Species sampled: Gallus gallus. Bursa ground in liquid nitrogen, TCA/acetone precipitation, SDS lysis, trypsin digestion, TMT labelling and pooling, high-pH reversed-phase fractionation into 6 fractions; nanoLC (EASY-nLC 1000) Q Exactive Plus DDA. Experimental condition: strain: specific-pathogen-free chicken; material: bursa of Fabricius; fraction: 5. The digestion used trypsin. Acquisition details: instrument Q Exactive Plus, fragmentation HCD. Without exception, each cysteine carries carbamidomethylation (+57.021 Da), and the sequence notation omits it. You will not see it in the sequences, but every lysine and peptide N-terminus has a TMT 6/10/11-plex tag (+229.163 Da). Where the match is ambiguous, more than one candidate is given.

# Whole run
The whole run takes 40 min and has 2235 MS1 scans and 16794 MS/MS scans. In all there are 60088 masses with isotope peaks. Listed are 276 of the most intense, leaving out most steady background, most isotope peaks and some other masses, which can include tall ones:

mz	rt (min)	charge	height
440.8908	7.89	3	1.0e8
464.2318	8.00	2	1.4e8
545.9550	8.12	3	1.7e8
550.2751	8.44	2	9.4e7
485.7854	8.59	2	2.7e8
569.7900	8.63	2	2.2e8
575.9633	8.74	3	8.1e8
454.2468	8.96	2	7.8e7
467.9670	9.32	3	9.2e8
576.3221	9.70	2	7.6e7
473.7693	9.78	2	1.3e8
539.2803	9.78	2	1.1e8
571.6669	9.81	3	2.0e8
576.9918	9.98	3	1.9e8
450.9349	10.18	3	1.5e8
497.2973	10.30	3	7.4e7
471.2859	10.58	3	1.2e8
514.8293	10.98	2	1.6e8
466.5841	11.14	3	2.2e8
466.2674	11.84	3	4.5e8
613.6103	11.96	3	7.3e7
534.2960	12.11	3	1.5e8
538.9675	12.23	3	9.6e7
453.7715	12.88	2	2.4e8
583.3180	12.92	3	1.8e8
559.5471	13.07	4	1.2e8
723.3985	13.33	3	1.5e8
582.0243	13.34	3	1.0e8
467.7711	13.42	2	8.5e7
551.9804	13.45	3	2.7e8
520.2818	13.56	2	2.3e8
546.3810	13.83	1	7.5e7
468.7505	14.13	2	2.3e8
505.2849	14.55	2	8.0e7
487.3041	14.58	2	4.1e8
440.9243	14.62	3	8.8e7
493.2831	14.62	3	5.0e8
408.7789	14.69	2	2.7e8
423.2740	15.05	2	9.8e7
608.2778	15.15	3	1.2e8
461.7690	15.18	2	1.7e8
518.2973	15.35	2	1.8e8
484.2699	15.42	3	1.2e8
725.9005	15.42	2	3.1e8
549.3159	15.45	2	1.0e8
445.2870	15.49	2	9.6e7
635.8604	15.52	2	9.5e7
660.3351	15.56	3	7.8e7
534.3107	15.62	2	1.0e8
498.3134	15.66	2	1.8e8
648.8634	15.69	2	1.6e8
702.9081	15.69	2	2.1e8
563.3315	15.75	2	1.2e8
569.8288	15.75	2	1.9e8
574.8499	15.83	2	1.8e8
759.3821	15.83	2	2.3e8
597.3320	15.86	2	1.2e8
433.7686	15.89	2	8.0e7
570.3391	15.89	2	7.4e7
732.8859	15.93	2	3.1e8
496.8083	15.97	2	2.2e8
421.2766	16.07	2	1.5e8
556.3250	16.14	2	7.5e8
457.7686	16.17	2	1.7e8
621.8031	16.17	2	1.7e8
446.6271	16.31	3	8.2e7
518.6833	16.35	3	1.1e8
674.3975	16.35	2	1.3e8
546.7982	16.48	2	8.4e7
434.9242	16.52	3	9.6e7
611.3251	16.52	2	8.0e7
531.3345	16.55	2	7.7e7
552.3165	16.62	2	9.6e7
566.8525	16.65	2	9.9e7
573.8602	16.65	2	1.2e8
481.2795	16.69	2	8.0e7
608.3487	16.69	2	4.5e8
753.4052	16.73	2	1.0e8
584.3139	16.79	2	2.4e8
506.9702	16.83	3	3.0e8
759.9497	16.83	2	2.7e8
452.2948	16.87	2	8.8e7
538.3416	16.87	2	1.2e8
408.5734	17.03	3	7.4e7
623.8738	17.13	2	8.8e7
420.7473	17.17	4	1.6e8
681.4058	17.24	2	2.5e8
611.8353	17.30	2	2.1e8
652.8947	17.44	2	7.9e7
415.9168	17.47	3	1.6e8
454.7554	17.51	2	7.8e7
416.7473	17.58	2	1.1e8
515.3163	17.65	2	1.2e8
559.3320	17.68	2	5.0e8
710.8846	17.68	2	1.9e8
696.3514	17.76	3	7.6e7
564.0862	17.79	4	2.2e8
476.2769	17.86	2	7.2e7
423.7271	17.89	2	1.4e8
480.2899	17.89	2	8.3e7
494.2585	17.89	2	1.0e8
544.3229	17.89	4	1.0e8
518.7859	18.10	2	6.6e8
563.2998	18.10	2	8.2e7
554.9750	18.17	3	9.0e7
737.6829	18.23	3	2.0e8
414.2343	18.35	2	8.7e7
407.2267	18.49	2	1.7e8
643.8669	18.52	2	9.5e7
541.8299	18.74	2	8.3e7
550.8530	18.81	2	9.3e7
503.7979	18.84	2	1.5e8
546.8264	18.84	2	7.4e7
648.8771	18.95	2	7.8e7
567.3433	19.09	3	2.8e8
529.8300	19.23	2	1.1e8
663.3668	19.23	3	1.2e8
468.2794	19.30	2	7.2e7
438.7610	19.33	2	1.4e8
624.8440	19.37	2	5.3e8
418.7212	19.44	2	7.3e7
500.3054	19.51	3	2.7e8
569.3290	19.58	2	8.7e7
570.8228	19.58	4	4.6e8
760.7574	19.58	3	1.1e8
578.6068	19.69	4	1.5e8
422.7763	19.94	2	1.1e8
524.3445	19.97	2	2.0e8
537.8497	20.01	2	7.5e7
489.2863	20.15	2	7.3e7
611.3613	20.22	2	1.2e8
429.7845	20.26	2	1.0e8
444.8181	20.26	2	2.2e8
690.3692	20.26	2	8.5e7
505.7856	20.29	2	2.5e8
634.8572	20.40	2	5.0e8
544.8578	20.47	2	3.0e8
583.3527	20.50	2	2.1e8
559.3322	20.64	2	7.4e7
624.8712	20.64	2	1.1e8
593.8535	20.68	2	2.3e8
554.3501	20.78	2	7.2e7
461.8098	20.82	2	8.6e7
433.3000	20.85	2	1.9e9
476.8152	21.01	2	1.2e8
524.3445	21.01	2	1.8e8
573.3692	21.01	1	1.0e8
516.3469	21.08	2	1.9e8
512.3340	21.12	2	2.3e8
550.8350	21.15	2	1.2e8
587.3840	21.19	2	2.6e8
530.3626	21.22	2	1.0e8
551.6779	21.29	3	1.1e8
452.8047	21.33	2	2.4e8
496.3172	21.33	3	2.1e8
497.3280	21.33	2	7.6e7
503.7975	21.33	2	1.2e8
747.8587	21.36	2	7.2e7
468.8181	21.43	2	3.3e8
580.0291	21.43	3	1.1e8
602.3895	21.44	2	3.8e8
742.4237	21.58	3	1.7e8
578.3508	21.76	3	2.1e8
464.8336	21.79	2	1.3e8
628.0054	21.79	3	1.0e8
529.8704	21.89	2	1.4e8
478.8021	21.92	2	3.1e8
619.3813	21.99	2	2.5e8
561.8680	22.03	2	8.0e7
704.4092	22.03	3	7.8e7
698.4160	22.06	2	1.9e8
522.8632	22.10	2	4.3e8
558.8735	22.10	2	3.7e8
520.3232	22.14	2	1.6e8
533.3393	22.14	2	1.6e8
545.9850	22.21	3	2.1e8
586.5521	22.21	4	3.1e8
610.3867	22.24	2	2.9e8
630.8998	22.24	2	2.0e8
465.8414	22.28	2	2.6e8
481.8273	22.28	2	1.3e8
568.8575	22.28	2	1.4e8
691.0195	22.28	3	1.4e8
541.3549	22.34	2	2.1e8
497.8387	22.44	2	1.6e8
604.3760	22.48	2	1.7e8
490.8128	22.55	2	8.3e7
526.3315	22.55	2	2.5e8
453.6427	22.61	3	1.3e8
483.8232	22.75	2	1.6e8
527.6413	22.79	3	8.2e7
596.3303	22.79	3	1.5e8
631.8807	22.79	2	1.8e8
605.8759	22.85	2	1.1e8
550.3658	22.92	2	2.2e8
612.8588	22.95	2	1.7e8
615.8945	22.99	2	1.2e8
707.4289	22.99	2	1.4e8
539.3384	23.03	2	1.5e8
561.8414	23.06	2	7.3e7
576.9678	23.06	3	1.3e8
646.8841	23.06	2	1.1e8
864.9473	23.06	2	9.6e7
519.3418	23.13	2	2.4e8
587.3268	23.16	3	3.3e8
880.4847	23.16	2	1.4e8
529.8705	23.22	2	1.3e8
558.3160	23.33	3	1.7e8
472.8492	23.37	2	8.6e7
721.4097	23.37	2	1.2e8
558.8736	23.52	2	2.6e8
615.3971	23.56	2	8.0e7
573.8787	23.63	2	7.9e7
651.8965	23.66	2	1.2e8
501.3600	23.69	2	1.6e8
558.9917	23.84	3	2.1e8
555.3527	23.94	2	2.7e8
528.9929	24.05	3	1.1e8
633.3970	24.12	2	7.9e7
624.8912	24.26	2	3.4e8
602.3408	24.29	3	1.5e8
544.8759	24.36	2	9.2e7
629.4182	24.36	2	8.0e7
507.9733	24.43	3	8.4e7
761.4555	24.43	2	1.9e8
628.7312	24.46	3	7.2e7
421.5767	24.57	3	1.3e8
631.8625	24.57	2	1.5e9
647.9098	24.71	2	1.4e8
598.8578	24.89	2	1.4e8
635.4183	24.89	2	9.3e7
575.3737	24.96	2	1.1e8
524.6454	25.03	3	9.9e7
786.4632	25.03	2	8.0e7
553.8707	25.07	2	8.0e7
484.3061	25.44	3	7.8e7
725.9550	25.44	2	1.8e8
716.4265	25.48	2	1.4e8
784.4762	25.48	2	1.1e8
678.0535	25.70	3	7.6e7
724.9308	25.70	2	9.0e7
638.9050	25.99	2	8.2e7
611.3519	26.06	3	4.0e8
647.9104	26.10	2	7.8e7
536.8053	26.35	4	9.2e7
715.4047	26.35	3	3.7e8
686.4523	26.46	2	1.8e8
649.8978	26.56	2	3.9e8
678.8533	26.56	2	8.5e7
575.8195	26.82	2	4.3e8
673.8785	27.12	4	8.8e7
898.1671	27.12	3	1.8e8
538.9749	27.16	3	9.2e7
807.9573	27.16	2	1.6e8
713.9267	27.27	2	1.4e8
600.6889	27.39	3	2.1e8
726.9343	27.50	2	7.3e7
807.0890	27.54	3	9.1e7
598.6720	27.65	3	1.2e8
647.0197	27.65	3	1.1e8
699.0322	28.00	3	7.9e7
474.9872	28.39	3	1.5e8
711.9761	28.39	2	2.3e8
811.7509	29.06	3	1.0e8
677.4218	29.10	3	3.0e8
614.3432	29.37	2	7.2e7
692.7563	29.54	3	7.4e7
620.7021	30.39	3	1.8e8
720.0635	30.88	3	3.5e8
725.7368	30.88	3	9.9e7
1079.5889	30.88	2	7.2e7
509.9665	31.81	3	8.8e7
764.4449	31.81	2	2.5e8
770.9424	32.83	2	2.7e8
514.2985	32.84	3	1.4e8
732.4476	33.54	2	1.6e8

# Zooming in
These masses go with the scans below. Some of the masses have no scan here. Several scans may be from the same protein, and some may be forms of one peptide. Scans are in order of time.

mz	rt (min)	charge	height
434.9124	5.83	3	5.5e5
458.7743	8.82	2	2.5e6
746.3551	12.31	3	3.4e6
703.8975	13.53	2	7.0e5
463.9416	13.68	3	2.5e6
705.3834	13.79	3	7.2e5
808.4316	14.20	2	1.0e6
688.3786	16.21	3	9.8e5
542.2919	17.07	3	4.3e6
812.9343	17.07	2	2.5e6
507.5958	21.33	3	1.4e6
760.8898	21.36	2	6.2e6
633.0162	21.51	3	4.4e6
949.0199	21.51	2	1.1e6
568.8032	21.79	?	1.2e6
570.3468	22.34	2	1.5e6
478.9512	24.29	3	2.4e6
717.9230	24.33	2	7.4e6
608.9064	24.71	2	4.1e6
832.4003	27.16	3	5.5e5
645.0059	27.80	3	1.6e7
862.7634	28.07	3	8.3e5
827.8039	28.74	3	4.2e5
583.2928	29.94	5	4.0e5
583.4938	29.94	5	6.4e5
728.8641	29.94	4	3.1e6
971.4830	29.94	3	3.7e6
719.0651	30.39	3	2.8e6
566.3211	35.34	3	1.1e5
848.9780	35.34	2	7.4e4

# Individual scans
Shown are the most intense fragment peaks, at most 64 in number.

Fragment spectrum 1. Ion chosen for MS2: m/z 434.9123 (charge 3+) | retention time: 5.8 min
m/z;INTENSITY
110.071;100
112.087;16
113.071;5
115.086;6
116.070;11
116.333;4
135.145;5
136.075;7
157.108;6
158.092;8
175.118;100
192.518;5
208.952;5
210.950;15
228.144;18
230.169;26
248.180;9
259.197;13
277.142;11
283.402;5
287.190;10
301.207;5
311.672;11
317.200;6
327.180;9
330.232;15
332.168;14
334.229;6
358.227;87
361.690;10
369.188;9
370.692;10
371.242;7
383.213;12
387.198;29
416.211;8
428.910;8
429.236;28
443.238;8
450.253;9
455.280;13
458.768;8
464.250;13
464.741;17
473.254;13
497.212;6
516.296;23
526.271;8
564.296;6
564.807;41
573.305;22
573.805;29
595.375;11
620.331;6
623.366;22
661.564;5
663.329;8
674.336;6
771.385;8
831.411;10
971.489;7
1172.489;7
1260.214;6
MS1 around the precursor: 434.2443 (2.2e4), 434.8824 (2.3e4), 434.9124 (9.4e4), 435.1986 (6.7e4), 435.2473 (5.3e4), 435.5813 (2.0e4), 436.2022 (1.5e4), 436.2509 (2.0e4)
Best match: GAPPAHRPDR
Posterior probability: 99%
Fragment ions: {"175.118": "y1", "387.198": "y3", "473.254": "y8++", "287.190": "b1", "358.227": "b2", "455.280": "b3", "623.366": "b5", "458.768": "b7++", "564.807": "b9++", "157.108": "y1-H2O", "158.092": "y1-NH3", "369.188": "y3-H2O", "526.271": "y4-NH3", "663.329": "y5-NH3", "332.168": "y5-NH3++", "831.411": "y7-NH3", "416.211": "y7-NH3++", "464.250": "y8-H2O++", "464.741": "y8-NH3++", "450.253": "b7-NH3++", "259.197": "a1", "330.232": "a2", "595.375": "a5", "428.910": "p-H2O+++", "429.236": "p-NH3+++", "674.336": "PAHRPD internal", "110.071": "H immonium", "112.087": "R-NH3 immonium", "230.169": "whole tag"}

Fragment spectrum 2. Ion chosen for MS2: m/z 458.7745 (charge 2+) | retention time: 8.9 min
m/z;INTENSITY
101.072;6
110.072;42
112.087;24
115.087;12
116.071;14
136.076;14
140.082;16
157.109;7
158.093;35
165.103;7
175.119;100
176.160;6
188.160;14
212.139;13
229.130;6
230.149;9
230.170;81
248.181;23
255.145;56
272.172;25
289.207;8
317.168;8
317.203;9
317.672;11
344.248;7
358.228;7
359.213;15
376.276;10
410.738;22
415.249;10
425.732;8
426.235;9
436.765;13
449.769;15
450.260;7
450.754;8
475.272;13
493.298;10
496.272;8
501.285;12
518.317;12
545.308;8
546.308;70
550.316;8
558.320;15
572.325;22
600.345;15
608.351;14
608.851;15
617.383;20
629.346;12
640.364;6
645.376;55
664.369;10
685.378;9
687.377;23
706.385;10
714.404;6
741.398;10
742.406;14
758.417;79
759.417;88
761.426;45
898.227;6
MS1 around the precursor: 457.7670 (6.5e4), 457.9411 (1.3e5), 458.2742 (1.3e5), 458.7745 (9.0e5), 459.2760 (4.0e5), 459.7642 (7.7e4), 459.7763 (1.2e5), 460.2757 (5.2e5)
Best match: SGTAVPR
Posterior probability: 90%
Fragment ions: {"175.119": "y1", "272.172": "y2", "600.345": "y6", "317.203": "b1", "475.272": "b3", "546.308": "b4", "645.376": "b5", "157.109": "y1-H2O", "158.093": "y1-NH3", "255.145": "y2-NH3", "289.207": "a1", "518.317": "a4", "617.383": "a5", "449.769": "p-H2O++", "450.260": "p-NH3++", "112.087": "R-NH3 immonium", "230.170": "whole tag"}

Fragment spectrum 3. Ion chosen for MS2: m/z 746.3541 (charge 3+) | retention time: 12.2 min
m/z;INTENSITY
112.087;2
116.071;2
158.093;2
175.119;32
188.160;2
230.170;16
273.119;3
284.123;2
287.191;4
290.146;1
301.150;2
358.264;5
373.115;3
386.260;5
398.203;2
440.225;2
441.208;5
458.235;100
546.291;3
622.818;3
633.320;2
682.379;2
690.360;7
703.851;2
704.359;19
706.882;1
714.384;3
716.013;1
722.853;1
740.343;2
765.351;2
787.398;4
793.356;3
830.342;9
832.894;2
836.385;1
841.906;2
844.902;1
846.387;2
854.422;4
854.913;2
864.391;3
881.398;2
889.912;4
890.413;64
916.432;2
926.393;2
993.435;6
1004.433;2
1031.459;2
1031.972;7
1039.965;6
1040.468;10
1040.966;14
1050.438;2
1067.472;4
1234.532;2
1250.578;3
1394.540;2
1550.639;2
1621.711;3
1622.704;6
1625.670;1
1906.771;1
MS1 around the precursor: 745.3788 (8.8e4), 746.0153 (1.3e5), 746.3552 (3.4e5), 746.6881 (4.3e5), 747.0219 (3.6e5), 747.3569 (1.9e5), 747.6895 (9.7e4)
Best match: GVCSCAEGKPCDPADR
Posterior probability: 99%
Fragment ions: {"175.119": "y1", "290.146": "y2", "458.235": "y4", "830.342": "y7", "622.818": "y9++", "722.853": "y11++", "846.387": "y13++", "926.393": "y14++", "287.191": "b1", "386.260": "b2", "546.291": "b3", "633.320": "b4", "793.356": "b5", "864.391": "b6", "993.435": "b7", "704.359": "b9++", "832.894": "b11++", "890.413": "b12++", "1031.972": "b15++", "158.093": "y1-NH3", "273.119": "y2-NH3", "440.225": "y4-H2O", "441.208": "y4-NH3", "358.264": "a2", "284.123": "DPA internal", "373.115": "PCD internal", "112.087": "R-NH3 immonium", "230.170": "whole tag"}

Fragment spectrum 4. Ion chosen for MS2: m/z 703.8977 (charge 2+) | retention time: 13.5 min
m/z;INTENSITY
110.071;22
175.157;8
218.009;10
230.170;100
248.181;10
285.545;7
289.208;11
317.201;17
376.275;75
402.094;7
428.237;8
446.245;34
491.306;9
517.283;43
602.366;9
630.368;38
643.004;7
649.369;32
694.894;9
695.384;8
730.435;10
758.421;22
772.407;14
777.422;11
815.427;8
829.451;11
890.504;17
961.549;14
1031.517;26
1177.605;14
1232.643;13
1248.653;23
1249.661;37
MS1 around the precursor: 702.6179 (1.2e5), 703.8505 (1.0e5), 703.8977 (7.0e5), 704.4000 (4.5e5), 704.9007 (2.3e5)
Best match: SEALQGTDK
Posterior probability: 99%
Fragment ions: {"376.275": "y1", "491.306": "y2", "649.369": "y4", "777.422": "y5", "890.504": "y6", "961.549": "y7", "317.201": "b1", "446.245": "b2", "517.283": "b3", "630.368": "b4", "758.421": "b5", "1031.517": "b8", "428.237": "b2-H2O", "289.208": "a1", "602.366": "a4", "694.894": "p-H2O++", "695.384": "p-NH3++", "230.170": "whole tag"}

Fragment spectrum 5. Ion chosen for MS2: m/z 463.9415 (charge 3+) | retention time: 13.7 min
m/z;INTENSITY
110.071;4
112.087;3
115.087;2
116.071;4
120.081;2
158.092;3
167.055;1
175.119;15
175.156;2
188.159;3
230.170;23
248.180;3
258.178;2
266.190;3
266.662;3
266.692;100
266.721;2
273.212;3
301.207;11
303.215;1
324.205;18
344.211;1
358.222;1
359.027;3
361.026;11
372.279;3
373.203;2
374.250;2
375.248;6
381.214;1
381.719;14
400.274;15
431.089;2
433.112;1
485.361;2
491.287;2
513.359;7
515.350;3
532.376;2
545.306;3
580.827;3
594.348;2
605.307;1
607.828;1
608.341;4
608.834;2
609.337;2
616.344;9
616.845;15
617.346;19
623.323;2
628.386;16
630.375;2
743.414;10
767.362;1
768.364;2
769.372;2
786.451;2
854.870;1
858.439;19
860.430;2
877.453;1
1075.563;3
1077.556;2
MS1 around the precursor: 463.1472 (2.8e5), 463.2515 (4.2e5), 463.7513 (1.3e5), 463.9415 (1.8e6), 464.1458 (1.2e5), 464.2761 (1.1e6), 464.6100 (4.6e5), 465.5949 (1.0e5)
Best match: AVLDDDKR
Posterior probability: 99%
Fragment ions: {"175.119": "y1", "532.376": "y2", "266.692": "y2++", "324.205": "y3++", "381.719": "y4++", "877.453": "y5", "545.306": "y7++", "301.207": "b1", "400.274": "b2", "513.359": "b3", "628.386": "b4", "743.414": "b5", "858.439": "b6", "158.092": "y1-NH3", "515.350": "y2-NH3", "258.178": "y2-NH3++", "630.375": "y3-NH3", "373.203": "y4-NH3++", "860.430": "y5-NH3", "273.212": "a1", "372.279": "a2", "485.361": "a3", "112.087": "R-NH3 immonium", "230.170": "whole tag"}

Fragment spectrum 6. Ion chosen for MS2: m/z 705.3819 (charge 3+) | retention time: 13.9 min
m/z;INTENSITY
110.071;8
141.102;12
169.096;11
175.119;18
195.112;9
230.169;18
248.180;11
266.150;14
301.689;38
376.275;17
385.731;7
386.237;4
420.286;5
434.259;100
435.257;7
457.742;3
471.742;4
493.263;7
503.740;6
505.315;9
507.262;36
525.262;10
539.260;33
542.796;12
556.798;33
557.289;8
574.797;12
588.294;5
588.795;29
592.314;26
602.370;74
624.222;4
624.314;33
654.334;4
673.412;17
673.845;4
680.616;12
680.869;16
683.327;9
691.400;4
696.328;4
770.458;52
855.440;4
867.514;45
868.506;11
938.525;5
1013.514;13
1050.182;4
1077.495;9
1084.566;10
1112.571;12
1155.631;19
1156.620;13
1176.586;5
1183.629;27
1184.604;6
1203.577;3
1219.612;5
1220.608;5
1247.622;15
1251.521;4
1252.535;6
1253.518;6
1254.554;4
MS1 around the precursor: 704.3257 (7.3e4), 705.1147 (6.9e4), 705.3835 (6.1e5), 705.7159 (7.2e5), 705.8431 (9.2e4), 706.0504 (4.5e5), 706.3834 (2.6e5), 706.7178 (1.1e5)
Best match: M[Oxidation]REESGAAVAPPAPEK
Posterior probability: 99%
Fragment ions: {"376.275": "y1", "505.315": "y2", "602.370": "y3", "301.689": "y3++", "673.412": "y4", "770.458": "y5", "385.731": "y5++", "867.514": "y6", "434.259": "y6++", "503.740": "b7++", "539.260": "b8++", "1176.586": "b9", "588.795": "b9++", "1247.622": "b10", "624.314": "b10++", "1013.514": "b8-CH4SO", "1183.629": "b10-CH4SO", "141.102": "AP-CO internal", "169.096": "AP internal", "195.112": "PP internal", "266.150": "APP internal", "230.169": "whole tag"}

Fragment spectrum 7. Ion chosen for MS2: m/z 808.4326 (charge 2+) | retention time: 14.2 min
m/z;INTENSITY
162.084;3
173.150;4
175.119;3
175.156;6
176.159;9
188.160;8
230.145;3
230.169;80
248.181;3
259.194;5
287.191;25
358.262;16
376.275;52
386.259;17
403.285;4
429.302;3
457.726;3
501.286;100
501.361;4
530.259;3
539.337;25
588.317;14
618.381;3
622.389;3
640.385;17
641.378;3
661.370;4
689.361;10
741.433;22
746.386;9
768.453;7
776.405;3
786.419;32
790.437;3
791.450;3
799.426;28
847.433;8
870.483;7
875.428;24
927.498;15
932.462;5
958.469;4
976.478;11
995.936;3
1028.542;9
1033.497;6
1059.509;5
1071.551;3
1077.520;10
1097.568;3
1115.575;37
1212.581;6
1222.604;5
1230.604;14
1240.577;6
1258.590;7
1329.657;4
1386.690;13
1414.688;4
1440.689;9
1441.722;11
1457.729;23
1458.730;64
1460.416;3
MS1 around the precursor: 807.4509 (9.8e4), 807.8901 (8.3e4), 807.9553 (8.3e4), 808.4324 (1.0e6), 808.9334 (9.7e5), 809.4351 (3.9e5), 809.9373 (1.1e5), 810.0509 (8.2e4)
Best match: GVDSTGETTYK
Posterior probability: 99%
Fragment ions: {"376.275": "y1", "539.337": "y2", "640.385": "y3", "741.433": "y4", "927.498": "y6", "1028.542": "y7", "1115.575": "y8", "1230.604": "y9", "1329.657": "y10", "287.191": "b1", "386.259": "b2", "501.286": "b3", "588.317": "b4", "689.361": "b5", "746.386": "b6", "875.428": "b7", "976.478": "b8", "1077.520": "b9", "1240.577": "b10", "1097.568": "y8-H2O", "1212.581": "y9-H2O", "958.469": "b8-H2O", "1059.509": "b9-H2O", "259.194": "a1", "358.262": "a2", "661.370": "a5", "847.433": "a7", "799.426": "p-H2O++", "230.169": "whole tag"}

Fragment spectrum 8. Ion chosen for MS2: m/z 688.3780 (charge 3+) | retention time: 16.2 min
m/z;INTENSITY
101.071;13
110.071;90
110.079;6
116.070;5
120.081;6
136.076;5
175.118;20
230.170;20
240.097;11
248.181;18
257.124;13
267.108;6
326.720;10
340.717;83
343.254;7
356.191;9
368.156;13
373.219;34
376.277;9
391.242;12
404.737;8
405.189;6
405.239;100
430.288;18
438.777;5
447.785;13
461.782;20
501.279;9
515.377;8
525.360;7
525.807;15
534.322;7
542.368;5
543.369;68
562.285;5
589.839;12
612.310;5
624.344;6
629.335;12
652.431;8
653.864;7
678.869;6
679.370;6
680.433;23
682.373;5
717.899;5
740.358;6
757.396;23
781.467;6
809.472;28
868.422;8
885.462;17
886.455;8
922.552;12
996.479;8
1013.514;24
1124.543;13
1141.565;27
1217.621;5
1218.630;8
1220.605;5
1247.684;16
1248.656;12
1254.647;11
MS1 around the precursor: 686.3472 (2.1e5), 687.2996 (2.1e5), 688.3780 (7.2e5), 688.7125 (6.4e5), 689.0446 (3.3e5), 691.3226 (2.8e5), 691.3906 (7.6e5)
Best match: LSIHEIQQQQQQPTR
Posterior probability: 99%
Fragment ions: {"175.118": "y1", "373.219": "y3", "501.279": "y4", "629.335": "y5", "757.396": "y6", "885.462": "y7", "1013.514": "y8", "1141.565": "y9", "1254.647": "y10", "343.254": "b1", "430.288": "b2", "543.369": "b3", "680.433": "b4", "340.717": "b4++", "809.472": "b5", "405.239": "b5++", "922.552": "b6", "461.782": "b6++", "525.807": "b7++", "589.839": "b8++", "653.864": "b9++", "717.899": "b10++", "356.191": "y3-NH3", "612.310": "y5-NH3", "740.358": "y6-NH3", "868.422": "y7-NH3", "996.479": "y8-NH3", "1124.543": "y9-NH3", "562.285": "y9-H2O++", "525.360": "b3-H2O", "515.377": "a3", "652.431": "a4", "682.373": "p-H2O+++", "257.124": "QQ internal", "267.108": "HE internal", "101.071": "Q immonium", "110.071": "H immonium", "230.170": "whole tag"}

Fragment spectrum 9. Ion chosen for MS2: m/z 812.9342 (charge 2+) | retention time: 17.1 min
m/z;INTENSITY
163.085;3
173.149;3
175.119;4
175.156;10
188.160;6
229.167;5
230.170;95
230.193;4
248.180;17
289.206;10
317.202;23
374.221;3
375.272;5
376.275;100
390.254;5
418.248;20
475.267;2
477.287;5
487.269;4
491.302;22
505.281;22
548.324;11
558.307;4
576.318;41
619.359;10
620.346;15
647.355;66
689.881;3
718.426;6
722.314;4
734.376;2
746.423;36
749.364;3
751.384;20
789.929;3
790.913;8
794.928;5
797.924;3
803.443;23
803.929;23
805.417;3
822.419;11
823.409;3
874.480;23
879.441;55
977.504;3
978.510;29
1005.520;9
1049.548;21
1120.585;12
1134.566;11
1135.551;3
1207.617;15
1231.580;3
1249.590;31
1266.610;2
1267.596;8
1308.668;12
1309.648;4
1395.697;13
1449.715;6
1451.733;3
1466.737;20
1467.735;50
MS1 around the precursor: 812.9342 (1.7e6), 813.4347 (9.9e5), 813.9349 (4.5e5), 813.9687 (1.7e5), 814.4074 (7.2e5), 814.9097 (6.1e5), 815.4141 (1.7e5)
Best match: STSAAVGAMEDK
Posterior probability: 99%
Fragment ions: {"376.275": "y1", "491.302": "y2", "620.346": "y3", "751.384": "y4", "822.419": "y5", "879.441": "y6", "978.510": "y7", "1049.548": "y8", "1120.585": "y9", "1207.617": "y10", "1308.668": "y11", "317.202": "b1", "418.248": "b2", "505.281": "b3", "576.318": "b4", "647.355": "b5", "746.423": "b6", "803.443": "b7", "874.480": "b8", "1005.520": "b9", "1134.566": "b10", "1249.590": "b11", "487.269": "b3-H2O", "558.307": "b4-H2O", "1231.580": "b11-H2O", "289.206": "a1", "390.254": "a2", "477.287": "a3", "548.324": "a4", "619.359": "a5", "718.426": "a6", "803.929": "p-H2O++", "230.170": "whole tag"}

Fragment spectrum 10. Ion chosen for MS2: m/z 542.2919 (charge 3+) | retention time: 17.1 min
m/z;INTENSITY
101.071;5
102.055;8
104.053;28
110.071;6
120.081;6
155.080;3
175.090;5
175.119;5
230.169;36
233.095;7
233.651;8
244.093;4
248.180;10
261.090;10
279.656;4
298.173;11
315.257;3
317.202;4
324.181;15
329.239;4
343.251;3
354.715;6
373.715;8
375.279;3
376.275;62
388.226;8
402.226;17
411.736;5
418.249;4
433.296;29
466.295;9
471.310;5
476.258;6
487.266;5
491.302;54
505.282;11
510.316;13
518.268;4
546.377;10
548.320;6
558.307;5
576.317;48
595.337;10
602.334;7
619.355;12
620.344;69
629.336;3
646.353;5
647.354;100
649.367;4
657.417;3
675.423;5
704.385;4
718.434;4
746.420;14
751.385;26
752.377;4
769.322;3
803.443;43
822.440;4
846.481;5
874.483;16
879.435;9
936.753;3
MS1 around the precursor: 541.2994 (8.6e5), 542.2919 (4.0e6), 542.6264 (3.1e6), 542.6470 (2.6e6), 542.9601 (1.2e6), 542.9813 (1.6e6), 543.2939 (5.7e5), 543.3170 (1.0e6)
Same neutral mass as scan 9, at another charge and at about the same time. Shared peaks include that scan's b6, b7, b8, y1, y2, y3, y4 and y6.
Best match: STSAAVGAMEDK
Posterior probability: 99%
Fragment ions: {"376.275": "y1", "491.302": "y2", "620.344": "y3", "751.385": "y4", "879.435": "y6", "317.202": "b1", "418.249": "b2", "505.282": "b3", "576.317": "b4", "647.354": "b5", "746.420": "b6", "803.443": "b7", "874.483": "b8", "602.334": "y3-H2O", "487.266": "b3-H2O", "558.307": "b4-H2O", "548.320": "a4", "846.481": "a8", "233.095": "ME-CO internal", "261.090": "ME internal", "102.055": "E immonium", "104.053": "M immonium", "230.169": "whole tag"}

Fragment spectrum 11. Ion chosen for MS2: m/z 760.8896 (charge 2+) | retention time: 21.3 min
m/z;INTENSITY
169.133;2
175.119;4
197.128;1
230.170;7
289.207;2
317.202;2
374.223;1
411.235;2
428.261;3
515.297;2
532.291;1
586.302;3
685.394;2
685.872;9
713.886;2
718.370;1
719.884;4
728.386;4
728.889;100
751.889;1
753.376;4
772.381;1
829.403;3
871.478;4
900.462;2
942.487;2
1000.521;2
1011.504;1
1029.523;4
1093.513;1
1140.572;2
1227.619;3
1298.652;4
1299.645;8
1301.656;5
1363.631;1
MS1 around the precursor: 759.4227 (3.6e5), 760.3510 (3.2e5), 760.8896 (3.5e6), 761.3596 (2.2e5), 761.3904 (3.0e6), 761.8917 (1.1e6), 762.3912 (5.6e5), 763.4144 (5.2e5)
Best match: SGM[Oxidation]EWGLSPVGR
Posterior probability: 90%
Fragment ions: {"175.119": "y1", "428.261": "y4", "515.297": "y5", "685.394": "y7", "871.478": "y8", "1000.521": "y9", "317.202": "b1", "374.223": "b2", "1093.513": "b8", "411.235": "y4-NH3", "1140.572": "y11-CH4SO", "586.302": "b4-CH4SO", "772.381": "b5-CH4SO", "829.403": "b6-CH4SO", "942.487": "b7-CH4SO", "1029.523": "b8-CH4SO", "289.207": "a1", "728.889": "p-CH4SO++", "751.889": "p-H2O++", "230.170": "whole tag"}

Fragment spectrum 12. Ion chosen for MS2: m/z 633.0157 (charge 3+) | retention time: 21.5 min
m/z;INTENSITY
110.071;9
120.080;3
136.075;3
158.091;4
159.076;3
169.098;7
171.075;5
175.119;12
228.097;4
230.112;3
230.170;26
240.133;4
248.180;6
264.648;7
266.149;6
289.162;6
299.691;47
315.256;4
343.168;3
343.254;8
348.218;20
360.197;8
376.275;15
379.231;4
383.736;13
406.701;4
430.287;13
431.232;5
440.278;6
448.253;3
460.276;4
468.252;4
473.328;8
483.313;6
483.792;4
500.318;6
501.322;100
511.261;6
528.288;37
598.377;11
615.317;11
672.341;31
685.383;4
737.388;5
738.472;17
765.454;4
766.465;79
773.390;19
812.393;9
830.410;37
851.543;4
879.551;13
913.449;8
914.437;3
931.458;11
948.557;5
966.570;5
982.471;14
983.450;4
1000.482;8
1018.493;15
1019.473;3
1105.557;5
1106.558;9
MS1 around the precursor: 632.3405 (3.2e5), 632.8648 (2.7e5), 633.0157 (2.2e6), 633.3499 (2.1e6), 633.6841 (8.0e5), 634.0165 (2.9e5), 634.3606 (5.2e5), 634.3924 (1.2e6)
Best match: LSAPPALSTGTGSPAAGGR
Posterior probability: 99%
Fragment ions: {"175.119": "y1", "289.162": "y3", "360.197": "y4", "431.232": "y5", "528.288": "y6", "264.648": "y6++", "615.317": "y7", "672.341": "y8", "773.390": "y9", "830.410": "y10", "931.458": "y11", "1018.493": "y12", "343.254": "b1", "430.287": "b2", "501.322": "b3", "598.377": "b4", "766.465": "b6", "879.551": "b7", "158.091": "y1-NH3", "343.168": "y4-NH3", "511.261": "y6-NH3", "812.393": "y10-H2O", "406.701": "y10-H2O++", "913.449": "y11-H2O", "914.437": "y11-NH3", "1000.482": "y12-H2O", "483.313": "b3-H2O", "315.256": "a1", "473.328": "a3", "738.472": "a6", "159.076": "SA internal", "169.098": "AP internal", "240.133": "PAA internal", "266.149": "APP internal", "379.231": "PPAL internal", "230.170": "whole tag"}

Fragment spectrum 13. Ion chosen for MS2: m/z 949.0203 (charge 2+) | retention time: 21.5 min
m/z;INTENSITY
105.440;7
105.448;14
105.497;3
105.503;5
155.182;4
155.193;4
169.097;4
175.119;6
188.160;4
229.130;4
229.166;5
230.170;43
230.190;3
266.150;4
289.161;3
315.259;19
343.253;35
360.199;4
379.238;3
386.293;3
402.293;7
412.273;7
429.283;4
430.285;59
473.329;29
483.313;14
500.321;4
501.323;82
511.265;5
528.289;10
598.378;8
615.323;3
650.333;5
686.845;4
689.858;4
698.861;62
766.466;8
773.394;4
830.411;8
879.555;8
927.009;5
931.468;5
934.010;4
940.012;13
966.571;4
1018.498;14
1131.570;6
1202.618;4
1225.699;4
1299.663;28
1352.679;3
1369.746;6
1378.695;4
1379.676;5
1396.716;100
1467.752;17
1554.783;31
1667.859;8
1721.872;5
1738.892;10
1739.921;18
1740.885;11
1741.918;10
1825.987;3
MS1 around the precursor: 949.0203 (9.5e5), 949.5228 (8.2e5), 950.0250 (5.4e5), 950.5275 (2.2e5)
The same neutral mass as scan 12, in a different charge state and at about the same time. Recurring here: that scan's y3, y4, y6, y7, y9, y10, y11 and y12.
Best match: LSAPPALSTGTGSPAAGGR
Posterior probability: 99%
Fragment ions: {"175.119": "y1", "289.161": "y3", "360.199": "y4", "528.289": "y6", "615.323": "y7", "773.394": "y9", "830.411": "y10", "931.468": "y11", "1018.498": "y12", "1131.570": "y13", "1202.618": "y14", "1299.663": "y15", "650.333": "y15++", "1396.716": "y16", "698.861": "y16++", "1467.752": "y17", "1554.783": "y18", "343.253": "b1", "430.285": "b2", "501.323": "b3", "598.378": "b4", "766.466": "b6", "879.555": "b7", "966.571": "b8", "1225.699": "b11", "1369.746": "b13", "511.265": "y6-NH3", "1378.695": "y16-H2O", "1379.676": "y16-NH3", "689.858": "y16-H2O++", "412.273": "b2-H2O", "483.313": "b3-H2O", "315.259": "a1", "402.293": "a2", "473.329": "a3", "940.012": "p-H2O++", "169.097": "AP internal", "266.150": "APP internal", "230.170": "whole tag"}

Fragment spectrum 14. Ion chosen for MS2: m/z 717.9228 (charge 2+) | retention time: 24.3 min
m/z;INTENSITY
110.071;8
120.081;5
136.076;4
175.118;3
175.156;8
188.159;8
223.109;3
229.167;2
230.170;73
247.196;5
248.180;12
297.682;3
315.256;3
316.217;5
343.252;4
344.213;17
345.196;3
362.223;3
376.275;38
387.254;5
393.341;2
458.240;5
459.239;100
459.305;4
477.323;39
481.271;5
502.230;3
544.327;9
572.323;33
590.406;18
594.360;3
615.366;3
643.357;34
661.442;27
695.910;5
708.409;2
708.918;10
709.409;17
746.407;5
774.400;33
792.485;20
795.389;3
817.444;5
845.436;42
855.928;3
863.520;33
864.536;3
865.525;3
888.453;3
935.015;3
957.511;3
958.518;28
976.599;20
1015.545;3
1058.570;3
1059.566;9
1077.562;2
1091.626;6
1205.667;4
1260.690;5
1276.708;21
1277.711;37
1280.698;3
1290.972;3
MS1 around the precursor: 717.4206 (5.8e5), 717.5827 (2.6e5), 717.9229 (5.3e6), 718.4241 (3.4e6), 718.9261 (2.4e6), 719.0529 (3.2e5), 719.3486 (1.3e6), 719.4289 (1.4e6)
Best match: NDIAMAITK
Posterior probability: 99%
Fragment ions: {"376.275": "y1", "477.323": "y2", "590.406": "y3", "661.442": "y4", "792.485": "y5", "863.520": "y6", "976.599": "y7", "1091.626": "y8", "344.213": "b1", "459.239": "b2", "572.323": "b3", "643.357": "b4", "774.400": "b5", "845.436": "b6", "958.518": "b7", "1059.566": "b8", "316.217": "a1", "544.327": "a3", "615.366": "a4", "746.407": "a5", "817.444": "a6", "708.918": "p-H2O++", "709.409": "p-NH3++", "230.170": "whole tag"}

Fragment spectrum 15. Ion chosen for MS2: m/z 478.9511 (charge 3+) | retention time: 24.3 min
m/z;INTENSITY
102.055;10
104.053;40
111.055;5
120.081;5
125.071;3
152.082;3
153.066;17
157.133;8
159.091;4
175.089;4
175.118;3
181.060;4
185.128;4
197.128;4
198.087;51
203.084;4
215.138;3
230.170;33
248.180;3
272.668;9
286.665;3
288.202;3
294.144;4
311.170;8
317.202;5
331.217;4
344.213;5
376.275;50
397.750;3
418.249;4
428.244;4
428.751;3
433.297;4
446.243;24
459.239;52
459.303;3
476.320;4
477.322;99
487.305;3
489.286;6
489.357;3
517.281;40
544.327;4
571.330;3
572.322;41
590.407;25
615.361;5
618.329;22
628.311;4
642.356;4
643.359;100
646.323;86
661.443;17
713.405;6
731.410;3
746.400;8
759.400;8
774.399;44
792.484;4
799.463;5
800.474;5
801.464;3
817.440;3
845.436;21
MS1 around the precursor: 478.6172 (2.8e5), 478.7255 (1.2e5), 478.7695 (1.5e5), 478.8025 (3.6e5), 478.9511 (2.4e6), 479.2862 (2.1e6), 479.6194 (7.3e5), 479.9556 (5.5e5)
Same neutral mass as scan 14, at another charge and at about the same time. Recurring here: scan 14's b4, b5, b6, y1, y2, y3, y4 and y5.
Best match: NDIAMAITK
Posterior probability: 99%
Fragment ions: {"376.275": "y1", "477.322": "y2", "590.407": "y3", "661.443": "y4", "792.484": "y5", "344.213": "b1", "459.239": "b2", "572.322": "b3", "643.359": "b4", "774.399": "b5", "845.436": "b6", "544.327": "a3", "615.361": "a4", "746.400": "a5", "817.440": "a6", "157.133": "IA-CO internal", "175.089": "AM-CO internal", "185.128": "IA internal", "197.128": "IT-H2O internal", "203.084": "AM internal", "215.138": "IT internal", "104.053": "M immonium", "230.170": "whole tag"}

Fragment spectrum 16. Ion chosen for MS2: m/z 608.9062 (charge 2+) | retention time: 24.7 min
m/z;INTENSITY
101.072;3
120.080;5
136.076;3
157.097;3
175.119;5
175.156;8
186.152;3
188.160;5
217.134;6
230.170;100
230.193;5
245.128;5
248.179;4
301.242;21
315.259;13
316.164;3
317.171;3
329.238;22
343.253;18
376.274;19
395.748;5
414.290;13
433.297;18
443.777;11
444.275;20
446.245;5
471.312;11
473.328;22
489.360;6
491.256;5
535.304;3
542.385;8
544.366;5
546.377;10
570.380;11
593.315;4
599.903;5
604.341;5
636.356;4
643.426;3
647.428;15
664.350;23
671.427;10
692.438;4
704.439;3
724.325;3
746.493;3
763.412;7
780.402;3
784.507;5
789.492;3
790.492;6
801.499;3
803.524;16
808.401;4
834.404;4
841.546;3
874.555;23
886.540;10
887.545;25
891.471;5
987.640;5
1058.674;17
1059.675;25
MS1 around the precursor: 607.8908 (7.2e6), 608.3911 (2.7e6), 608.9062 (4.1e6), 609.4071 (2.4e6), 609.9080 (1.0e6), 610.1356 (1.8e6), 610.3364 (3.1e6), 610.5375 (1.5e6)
Best match: LAGVTLGK
Posterior probability: 99%
Fragment ions: {"376.274": "y1", "433.297": "y2", "546.377": "y3", "647.428": "y4", "746.493": "y5", "803.524": "y6", "874.555": "y7", "343.253": "b1", "414.290": "b2", "471.312": "b3", "570.380": "b4", "671.427": "b5", "784.507": "b6", "315.259": "a1", "542.385": "a4", "599.903": "p-H2O++", "230.170": "whole tag"}
Likely co-fragmented peptide: FASEVAGVDDLGTTGR (3+, m/z 608.65): y1 175.119, y5 491.256, b3 535.304, y6 604.341, b4 664.350, b5 763.412, b7 891.471

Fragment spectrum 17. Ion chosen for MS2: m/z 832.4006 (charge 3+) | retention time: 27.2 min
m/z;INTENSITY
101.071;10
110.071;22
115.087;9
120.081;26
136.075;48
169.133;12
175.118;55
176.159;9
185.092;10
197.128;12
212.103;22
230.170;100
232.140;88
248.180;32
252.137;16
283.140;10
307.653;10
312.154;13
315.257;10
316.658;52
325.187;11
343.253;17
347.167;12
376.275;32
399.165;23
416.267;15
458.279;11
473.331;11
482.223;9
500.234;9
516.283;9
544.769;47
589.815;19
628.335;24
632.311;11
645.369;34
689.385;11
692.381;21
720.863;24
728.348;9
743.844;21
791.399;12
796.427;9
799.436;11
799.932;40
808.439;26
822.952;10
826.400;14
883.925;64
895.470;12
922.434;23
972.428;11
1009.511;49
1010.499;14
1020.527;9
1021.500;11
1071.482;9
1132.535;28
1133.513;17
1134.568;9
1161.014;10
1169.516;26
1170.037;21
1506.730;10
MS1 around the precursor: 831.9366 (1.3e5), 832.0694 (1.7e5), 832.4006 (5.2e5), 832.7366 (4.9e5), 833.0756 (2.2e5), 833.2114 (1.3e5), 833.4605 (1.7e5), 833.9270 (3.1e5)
Best match: SVTGAYSNPWDVLEDERDGR
Posterior probability: 90%
Fragment ions: {"175.118": "y1", "232.140": "y2", "347.167": "y3", "252.137": "y4++", "632.311": "y5", "316.658": "y5++", "544.769": "y9++", "743.844": "y12++", "416.267": "b2", "645.369": "b5", "808.439": "b6", "895.470": "b7", "1009.511": "b8", "1506.730": "b12", "1132.535": "b18++", "307.653": "y5-H2O++", "972.428": "y8-NH3", "826.400": "p-H2O+++", "212.103": "NP internal", "399.165": "PWD internal", "136.075": "Y immonium", "230.170": "whole tag"}

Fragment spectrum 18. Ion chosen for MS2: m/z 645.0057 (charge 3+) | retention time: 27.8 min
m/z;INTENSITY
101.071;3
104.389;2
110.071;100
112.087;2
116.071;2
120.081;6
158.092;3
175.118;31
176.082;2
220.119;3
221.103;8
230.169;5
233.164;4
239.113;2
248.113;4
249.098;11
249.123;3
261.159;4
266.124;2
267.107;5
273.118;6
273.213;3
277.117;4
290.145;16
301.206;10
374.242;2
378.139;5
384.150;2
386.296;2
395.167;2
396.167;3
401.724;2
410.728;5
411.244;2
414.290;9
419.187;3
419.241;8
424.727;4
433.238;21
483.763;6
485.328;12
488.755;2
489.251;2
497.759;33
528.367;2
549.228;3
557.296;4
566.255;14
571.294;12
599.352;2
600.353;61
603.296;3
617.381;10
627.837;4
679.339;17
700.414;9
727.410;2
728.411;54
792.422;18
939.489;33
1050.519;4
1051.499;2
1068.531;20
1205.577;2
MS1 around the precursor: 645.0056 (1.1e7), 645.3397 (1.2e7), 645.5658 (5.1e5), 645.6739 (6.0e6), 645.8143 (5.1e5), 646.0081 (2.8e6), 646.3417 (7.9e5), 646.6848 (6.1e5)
Best match: ALADQHEFLIFEDR
Posterior probability: 99%
Fragment ions: {"175.118": "y1", "290.145": "y2", "419.187": "y3", "566.255": "y4", "679.339": "y5", "792.422": "y6", "939.489": "y7", "1068.531": "y8", "603.296": "y9++", "301.206": "b1", "414.290": "b2", "485.328": "b3", "600.353": "b4", "728.411": "b5", "433.238": "b6++", "497.759": "b7++", "571.294": "b8++", "627.837": "b9++", "158.092": "y1-NH3", "273.118": "y2-NH3", "549.228": "y4-NH3", "1050.519": "y8-H2O", "1051.499": "y8-NH3", "424.727": "b6-NH3++", "488.755": "b7-H2O++", "489.251": "b7-NH3++", "273.213": "a1", "386.296": "a2", "700.414": "a5", "233.164": "FL-CO internal", "239.113": "HE-CO internal", "249.098": "HE-H2O internal", "249.123": "EF-CO internal", "261.159": "FL internal", "266.124": "QH internal", "267.107": "HE internal", "277.117": "EF internal", "374.242": "FLI internal", "395.167": "QHE internal", "101.071": "Q immonium", "110.071": "H immonium", "112.087": "R-NH3 immonium", "120.081": "F immonium", "230.169": "whole tag"}

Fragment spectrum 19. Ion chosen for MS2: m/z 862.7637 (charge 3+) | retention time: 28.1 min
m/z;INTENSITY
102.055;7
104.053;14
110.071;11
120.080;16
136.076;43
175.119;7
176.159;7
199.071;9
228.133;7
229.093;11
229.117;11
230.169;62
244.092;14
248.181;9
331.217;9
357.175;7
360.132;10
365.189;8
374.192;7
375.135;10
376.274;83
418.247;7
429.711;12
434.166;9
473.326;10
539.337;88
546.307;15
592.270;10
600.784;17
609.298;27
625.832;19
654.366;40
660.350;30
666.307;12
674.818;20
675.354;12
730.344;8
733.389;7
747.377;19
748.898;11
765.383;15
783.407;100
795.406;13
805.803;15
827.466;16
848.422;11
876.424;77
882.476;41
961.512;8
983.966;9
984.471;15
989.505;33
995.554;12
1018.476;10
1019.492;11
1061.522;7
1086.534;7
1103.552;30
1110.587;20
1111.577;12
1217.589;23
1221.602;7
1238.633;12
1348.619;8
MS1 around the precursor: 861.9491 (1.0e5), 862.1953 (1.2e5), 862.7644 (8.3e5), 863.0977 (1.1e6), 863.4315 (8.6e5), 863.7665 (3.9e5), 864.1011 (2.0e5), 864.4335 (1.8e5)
Best match: TSQNSELNNMQDLVEDYK
Posterior probability: 99%
Fragment ions: {"376.274": "y1", "539.337": "y2", "654.366": "y3", "783.407": "y4", "882.476": "y5", "995.554": "y6", "1110.587": "y7", "1238.633": "y8", "331.217": "b1", "418.247": "b2", "546.307": "b3", "660.350": "b4", "747.377": "b5", "876.424": "b6", "989.505": "b7", "1103.552": "b8", "1217.589": "b9", "1348.619": "b10", "1221.602": "y8-NH3", "730.344": "b5-NH3", "1086.534": "b8-NH3", "961.512": "a7", "228.133": "LN internal", "229.093": "NN internal", "229.117": "DL internal", "244.092": "QD internal", "357.175": "ELN internal", "360.132": "NNM internal", "375.135": "MQD internal", "102.055": "E immonium", "104.053": "M immonium", "136.076": "Y immonium", "230.169": "whole tag"}

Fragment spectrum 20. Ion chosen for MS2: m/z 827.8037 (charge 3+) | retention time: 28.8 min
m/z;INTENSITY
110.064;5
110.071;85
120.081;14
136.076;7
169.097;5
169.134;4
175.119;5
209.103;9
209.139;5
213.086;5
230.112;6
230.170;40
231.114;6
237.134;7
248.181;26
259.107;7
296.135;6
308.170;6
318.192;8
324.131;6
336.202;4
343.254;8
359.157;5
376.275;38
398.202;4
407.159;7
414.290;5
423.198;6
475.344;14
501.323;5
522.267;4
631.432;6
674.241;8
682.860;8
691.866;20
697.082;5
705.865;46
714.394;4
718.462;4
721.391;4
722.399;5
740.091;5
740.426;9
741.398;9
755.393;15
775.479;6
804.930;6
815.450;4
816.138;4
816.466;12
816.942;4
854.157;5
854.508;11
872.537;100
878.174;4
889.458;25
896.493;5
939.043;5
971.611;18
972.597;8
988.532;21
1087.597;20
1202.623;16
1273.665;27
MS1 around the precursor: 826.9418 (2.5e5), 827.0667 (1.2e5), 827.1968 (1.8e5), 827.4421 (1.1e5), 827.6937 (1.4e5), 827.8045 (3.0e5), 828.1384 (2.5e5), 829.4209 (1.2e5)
Best match: IASWSDVVN[Deamidated]AHVVPGSGVVK as its M+1 isotope
Posterior probability: 90%
Fragment ions: {"376.275": "y1", "475.344": "y2", "631.432": "y4", "718.462": "y5", "775.479": "y6", "872.537": "y7", "971.611": "y8", "343.254": "b1", "414.290": "b2", "501.323": "b3", "889.458": "b6", "988.532": "b7", "1087.597": "b8", "1202.623": "b9", "1273.665": "b10", "705.865": "b11++", "755.393": "b12++", "804.930": "b13++", "209.103": "AH internal", "209.139": "HV-CO internal", "237.134": "HV internal", "308.170": "AHV internal", "324.131": "N[Deamidated]AH internal", "336.202": "HVV internal", "398.202": "PGSGV internal", "423.198": "VN[Deamidated]AH internal", "110.071": "H immonium", "230.170": "whole tag"}

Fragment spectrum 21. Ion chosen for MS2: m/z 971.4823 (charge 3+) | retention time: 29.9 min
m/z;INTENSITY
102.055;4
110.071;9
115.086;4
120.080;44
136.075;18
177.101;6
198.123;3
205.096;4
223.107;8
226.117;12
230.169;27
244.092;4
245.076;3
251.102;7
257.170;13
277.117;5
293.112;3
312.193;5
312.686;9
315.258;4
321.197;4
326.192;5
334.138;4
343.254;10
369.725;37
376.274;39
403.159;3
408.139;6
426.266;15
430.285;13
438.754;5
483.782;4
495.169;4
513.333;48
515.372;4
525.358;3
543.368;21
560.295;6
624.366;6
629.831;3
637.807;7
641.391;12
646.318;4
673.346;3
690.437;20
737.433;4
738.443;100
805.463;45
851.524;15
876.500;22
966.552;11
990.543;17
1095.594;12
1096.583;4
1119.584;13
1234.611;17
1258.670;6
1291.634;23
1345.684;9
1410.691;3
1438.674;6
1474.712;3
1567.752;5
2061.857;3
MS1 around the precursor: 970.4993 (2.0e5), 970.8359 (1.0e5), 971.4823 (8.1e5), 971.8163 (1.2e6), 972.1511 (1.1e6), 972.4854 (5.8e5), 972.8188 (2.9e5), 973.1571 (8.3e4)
Best match: LSIFDANEDGFESYEDLPQHK
Posterior probability: 99%
Fragment ions: {"376.274": "y1", "513.333": "y2", "257.170": "y2++", "641.391": "y3", "321.197": "y3++", "738.443": "y4", "369.725": "y4++", "851.524": "y5", "426.266": "y5++", "966.552": "y6", "483.782": "y6++", "1095.594": "y7", "629.831": "y8++", "1345.684": "y9", "673.346": "y9++", "343.254": "b1", "430.285": "b2", "543.368": "b3", "690.437": "b4", "805.463": "b5", "876.500": "b6", "990.543": "b7", "1119.584": "b8", "1234.611": "b9", "1291.634": "b10", "1567.752": "b12", "624.366": "y3-NH3", "312.686": "y3-NH3++", "525.358": "b3-H2O", "315.258": "a1", "515.372": "a3", "177.101": "GF-CO internal", "198.123": "PQ-CO internal", "205.096": "GF internal", "223.107": "SY-CO internal", "226.117": "PQ internal", "244.092": "NE internal", "245.076": "ED internal", "251.102": "SY internal", "277.117": "FE internal", "293.112": "YE internal", "334.138": "FDA internal", "408.139": "YED internal", "495.169": "SYED internal", "102.055": "E immonium", "110.071": "H immonium", "120.080": "F immonium", "136.075": "Y immonium", "230.169": "whole tag"}

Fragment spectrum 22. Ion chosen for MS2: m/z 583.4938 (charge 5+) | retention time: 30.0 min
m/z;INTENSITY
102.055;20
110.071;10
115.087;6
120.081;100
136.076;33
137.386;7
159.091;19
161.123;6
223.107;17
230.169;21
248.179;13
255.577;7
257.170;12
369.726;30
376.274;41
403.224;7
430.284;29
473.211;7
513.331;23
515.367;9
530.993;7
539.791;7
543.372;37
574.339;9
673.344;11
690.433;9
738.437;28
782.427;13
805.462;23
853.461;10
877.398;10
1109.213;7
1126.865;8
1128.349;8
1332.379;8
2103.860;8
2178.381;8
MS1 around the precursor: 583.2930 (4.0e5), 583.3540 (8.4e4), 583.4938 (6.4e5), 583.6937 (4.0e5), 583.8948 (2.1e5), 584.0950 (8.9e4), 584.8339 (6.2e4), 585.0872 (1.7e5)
Best match: LSIFDANEDGFESYEDLPQHK as its M+1 isotope
Posterior probability: 90%
Fragment ions: {"376.274": "y1", "513.331": "y2", "257.170": "y2++", "738.437": "y4", "369.726": "y4++", "673.344": "y9++", "430.284": "b2", "543.372": "b3", "690.433": "b4", "805.462": "b5", "539.791": "y7-NH3++", "515.367": "a3", "102.055": "E immonium", "110.071": "H immonium", "120.081": "F immonium", "136.076": "Y immonium", "230.169": "whole tag"}

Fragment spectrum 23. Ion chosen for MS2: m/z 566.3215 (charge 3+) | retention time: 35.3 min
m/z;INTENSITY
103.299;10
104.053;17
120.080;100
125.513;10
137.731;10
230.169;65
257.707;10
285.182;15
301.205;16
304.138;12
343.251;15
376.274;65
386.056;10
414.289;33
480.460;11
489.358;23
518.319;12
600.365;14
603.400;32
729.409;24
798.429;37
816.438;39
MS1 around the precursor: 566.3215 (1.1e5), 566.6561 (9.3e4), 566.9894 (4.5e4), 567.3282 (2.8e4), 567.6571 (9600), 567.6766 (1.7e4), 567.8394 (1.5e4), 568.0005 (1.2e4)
Best match: ALWESFMNLK
Posterior probability: 99%
Fragment ions: {"376.274": "y1", "489.358": "y2", "603.400": "y3", "301.205": "b1", "414.289": "b2", "600.365": "b3", "729.409": "b4", "816.438": "b5", "798.429": "b5-H2O", "104.053": "M immonium", "120.080": "F immonium", "230.169": "whole tag"}

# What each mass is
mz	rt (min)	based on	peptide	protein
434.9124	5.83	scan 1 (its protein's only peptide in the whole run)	GAPPAHRPDR	SIRT1 (rests on one peptide)
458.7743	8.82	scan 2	SGTAVPR	PIP5K1A
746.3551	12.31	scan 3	GVCSCAEGKPCDPADR	DNMT1
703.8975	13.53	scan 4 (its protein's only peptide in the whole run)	SEALQGTDK	KMT2D (rests on one peptide)
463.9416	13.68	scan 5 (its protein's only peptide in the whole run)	AVLDDDKR	CLSPN (rests on one peptide)
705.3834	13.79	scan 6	M[Oxidation]REESGAAVAPPAPEK	DNMT1
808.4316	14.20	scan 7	GVDSTGETTYK	PIP5K1A
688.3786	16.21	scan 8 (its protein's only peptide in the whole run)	LSIHEIQQQQQQPTR	TRERF1 (rests on one peptide)
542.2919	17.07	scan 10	STSAAVGAMEDK	TES
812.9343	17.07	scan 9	STSAAVGAMEDK	TES
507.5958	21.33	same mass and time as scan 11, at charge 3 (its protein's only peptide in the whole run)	SGM[Oxidation]EWGLSPVGR	COX7B (rests on one peptide)
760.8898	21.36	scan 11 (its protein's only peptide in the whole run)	SGM[Oxidation]EWGLSPVGR	COX7B (rests on one peptide)
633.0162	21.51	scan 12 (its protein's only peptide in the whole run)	LSAPPALSTGTGSPAAGGR	CORO1B (rests on one peptide)
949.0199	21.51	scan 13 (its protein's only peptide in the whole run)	LSAPPALSTGTGSPAAGGR	CORO1B (rests on one peptide)
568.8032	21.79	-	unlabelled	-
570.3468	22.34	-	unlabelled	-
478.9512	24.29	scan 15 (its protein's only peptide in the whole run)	NDIAMAITK	NFYC (rests on one peptide)
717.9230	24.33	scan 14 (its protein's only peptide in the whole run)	NDIAMAITK	NFYC (rests on one peptide)
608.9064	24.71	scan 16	LAGVTLGK	DNMT1
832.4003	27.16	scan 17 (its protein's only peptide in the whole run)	SVTGAYSNPWDVLEDERDGR	CLDN23 (rests on one peptide)
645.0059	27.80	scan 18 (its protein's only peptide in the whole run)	ALADQHEFLIFEDR	Uridine 5'-monophosphate synthase (Q5ZMR2) (rests on one peptide)
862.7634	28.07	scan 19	TSQNSELNNMQDLVEDYK	KRT2 of Homo sapiens (or a close relative), a contaminant
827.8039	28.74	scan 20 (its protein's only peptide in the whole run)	IASWSDVVN[Deamidated]AHVVPGSGVVK as its M+1 isotope	Uridine 5'-monophosphate synthase (Q5ZMR2) (rests on one peptide)
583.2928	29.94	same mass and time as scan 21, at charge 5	LSIFDANEDGFESYEDLPQHK	DNMT1
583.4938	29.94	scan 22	LSIFDANEDGFESYEDLPQHK as its M+1 isotope	DNMT1
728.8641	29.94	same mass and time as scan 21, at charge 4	LSIFDANEDGFESYEDLPQHK	DNMT1
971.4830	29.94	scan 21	LSIFDANEDGFESYEDLPQHK	DNMT1
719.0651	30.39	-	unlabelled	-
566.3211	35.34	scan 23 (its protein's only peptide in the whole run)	ALWESFMNLK	SCFD2 (rests on one peptide)
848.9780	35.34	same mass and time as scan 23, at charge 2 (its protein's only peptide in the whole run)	ALWESFMNLK	SCFD2 (rests on one peptide)

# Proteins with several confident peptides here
- Scans 2 and 7: 2 peptides of Phosphatidylinositol-4-phosphate 5-kinase type 1 alpha (PIP5K1A, A0A8V1ALV9). These scans cover residues 64-74 and 461-467 of its 592 residues.
- Scans 3, 6, 16, 21 and 22: 4 peptides of DNA (cytosine-5)-methyltransferase 1 (DNMT1, Q92072). These scans cover residues 297-317, 498-505, 1389-1404 and 1514-1529 of its 1537 residues.
- Scans 18 and 20: 2 peptides of Uridine 5'-monophosphate synthase (RCJMB04_1g10, Q5ZMR2). These scans cover residues 297-310 and 330-349 of its 479 residues.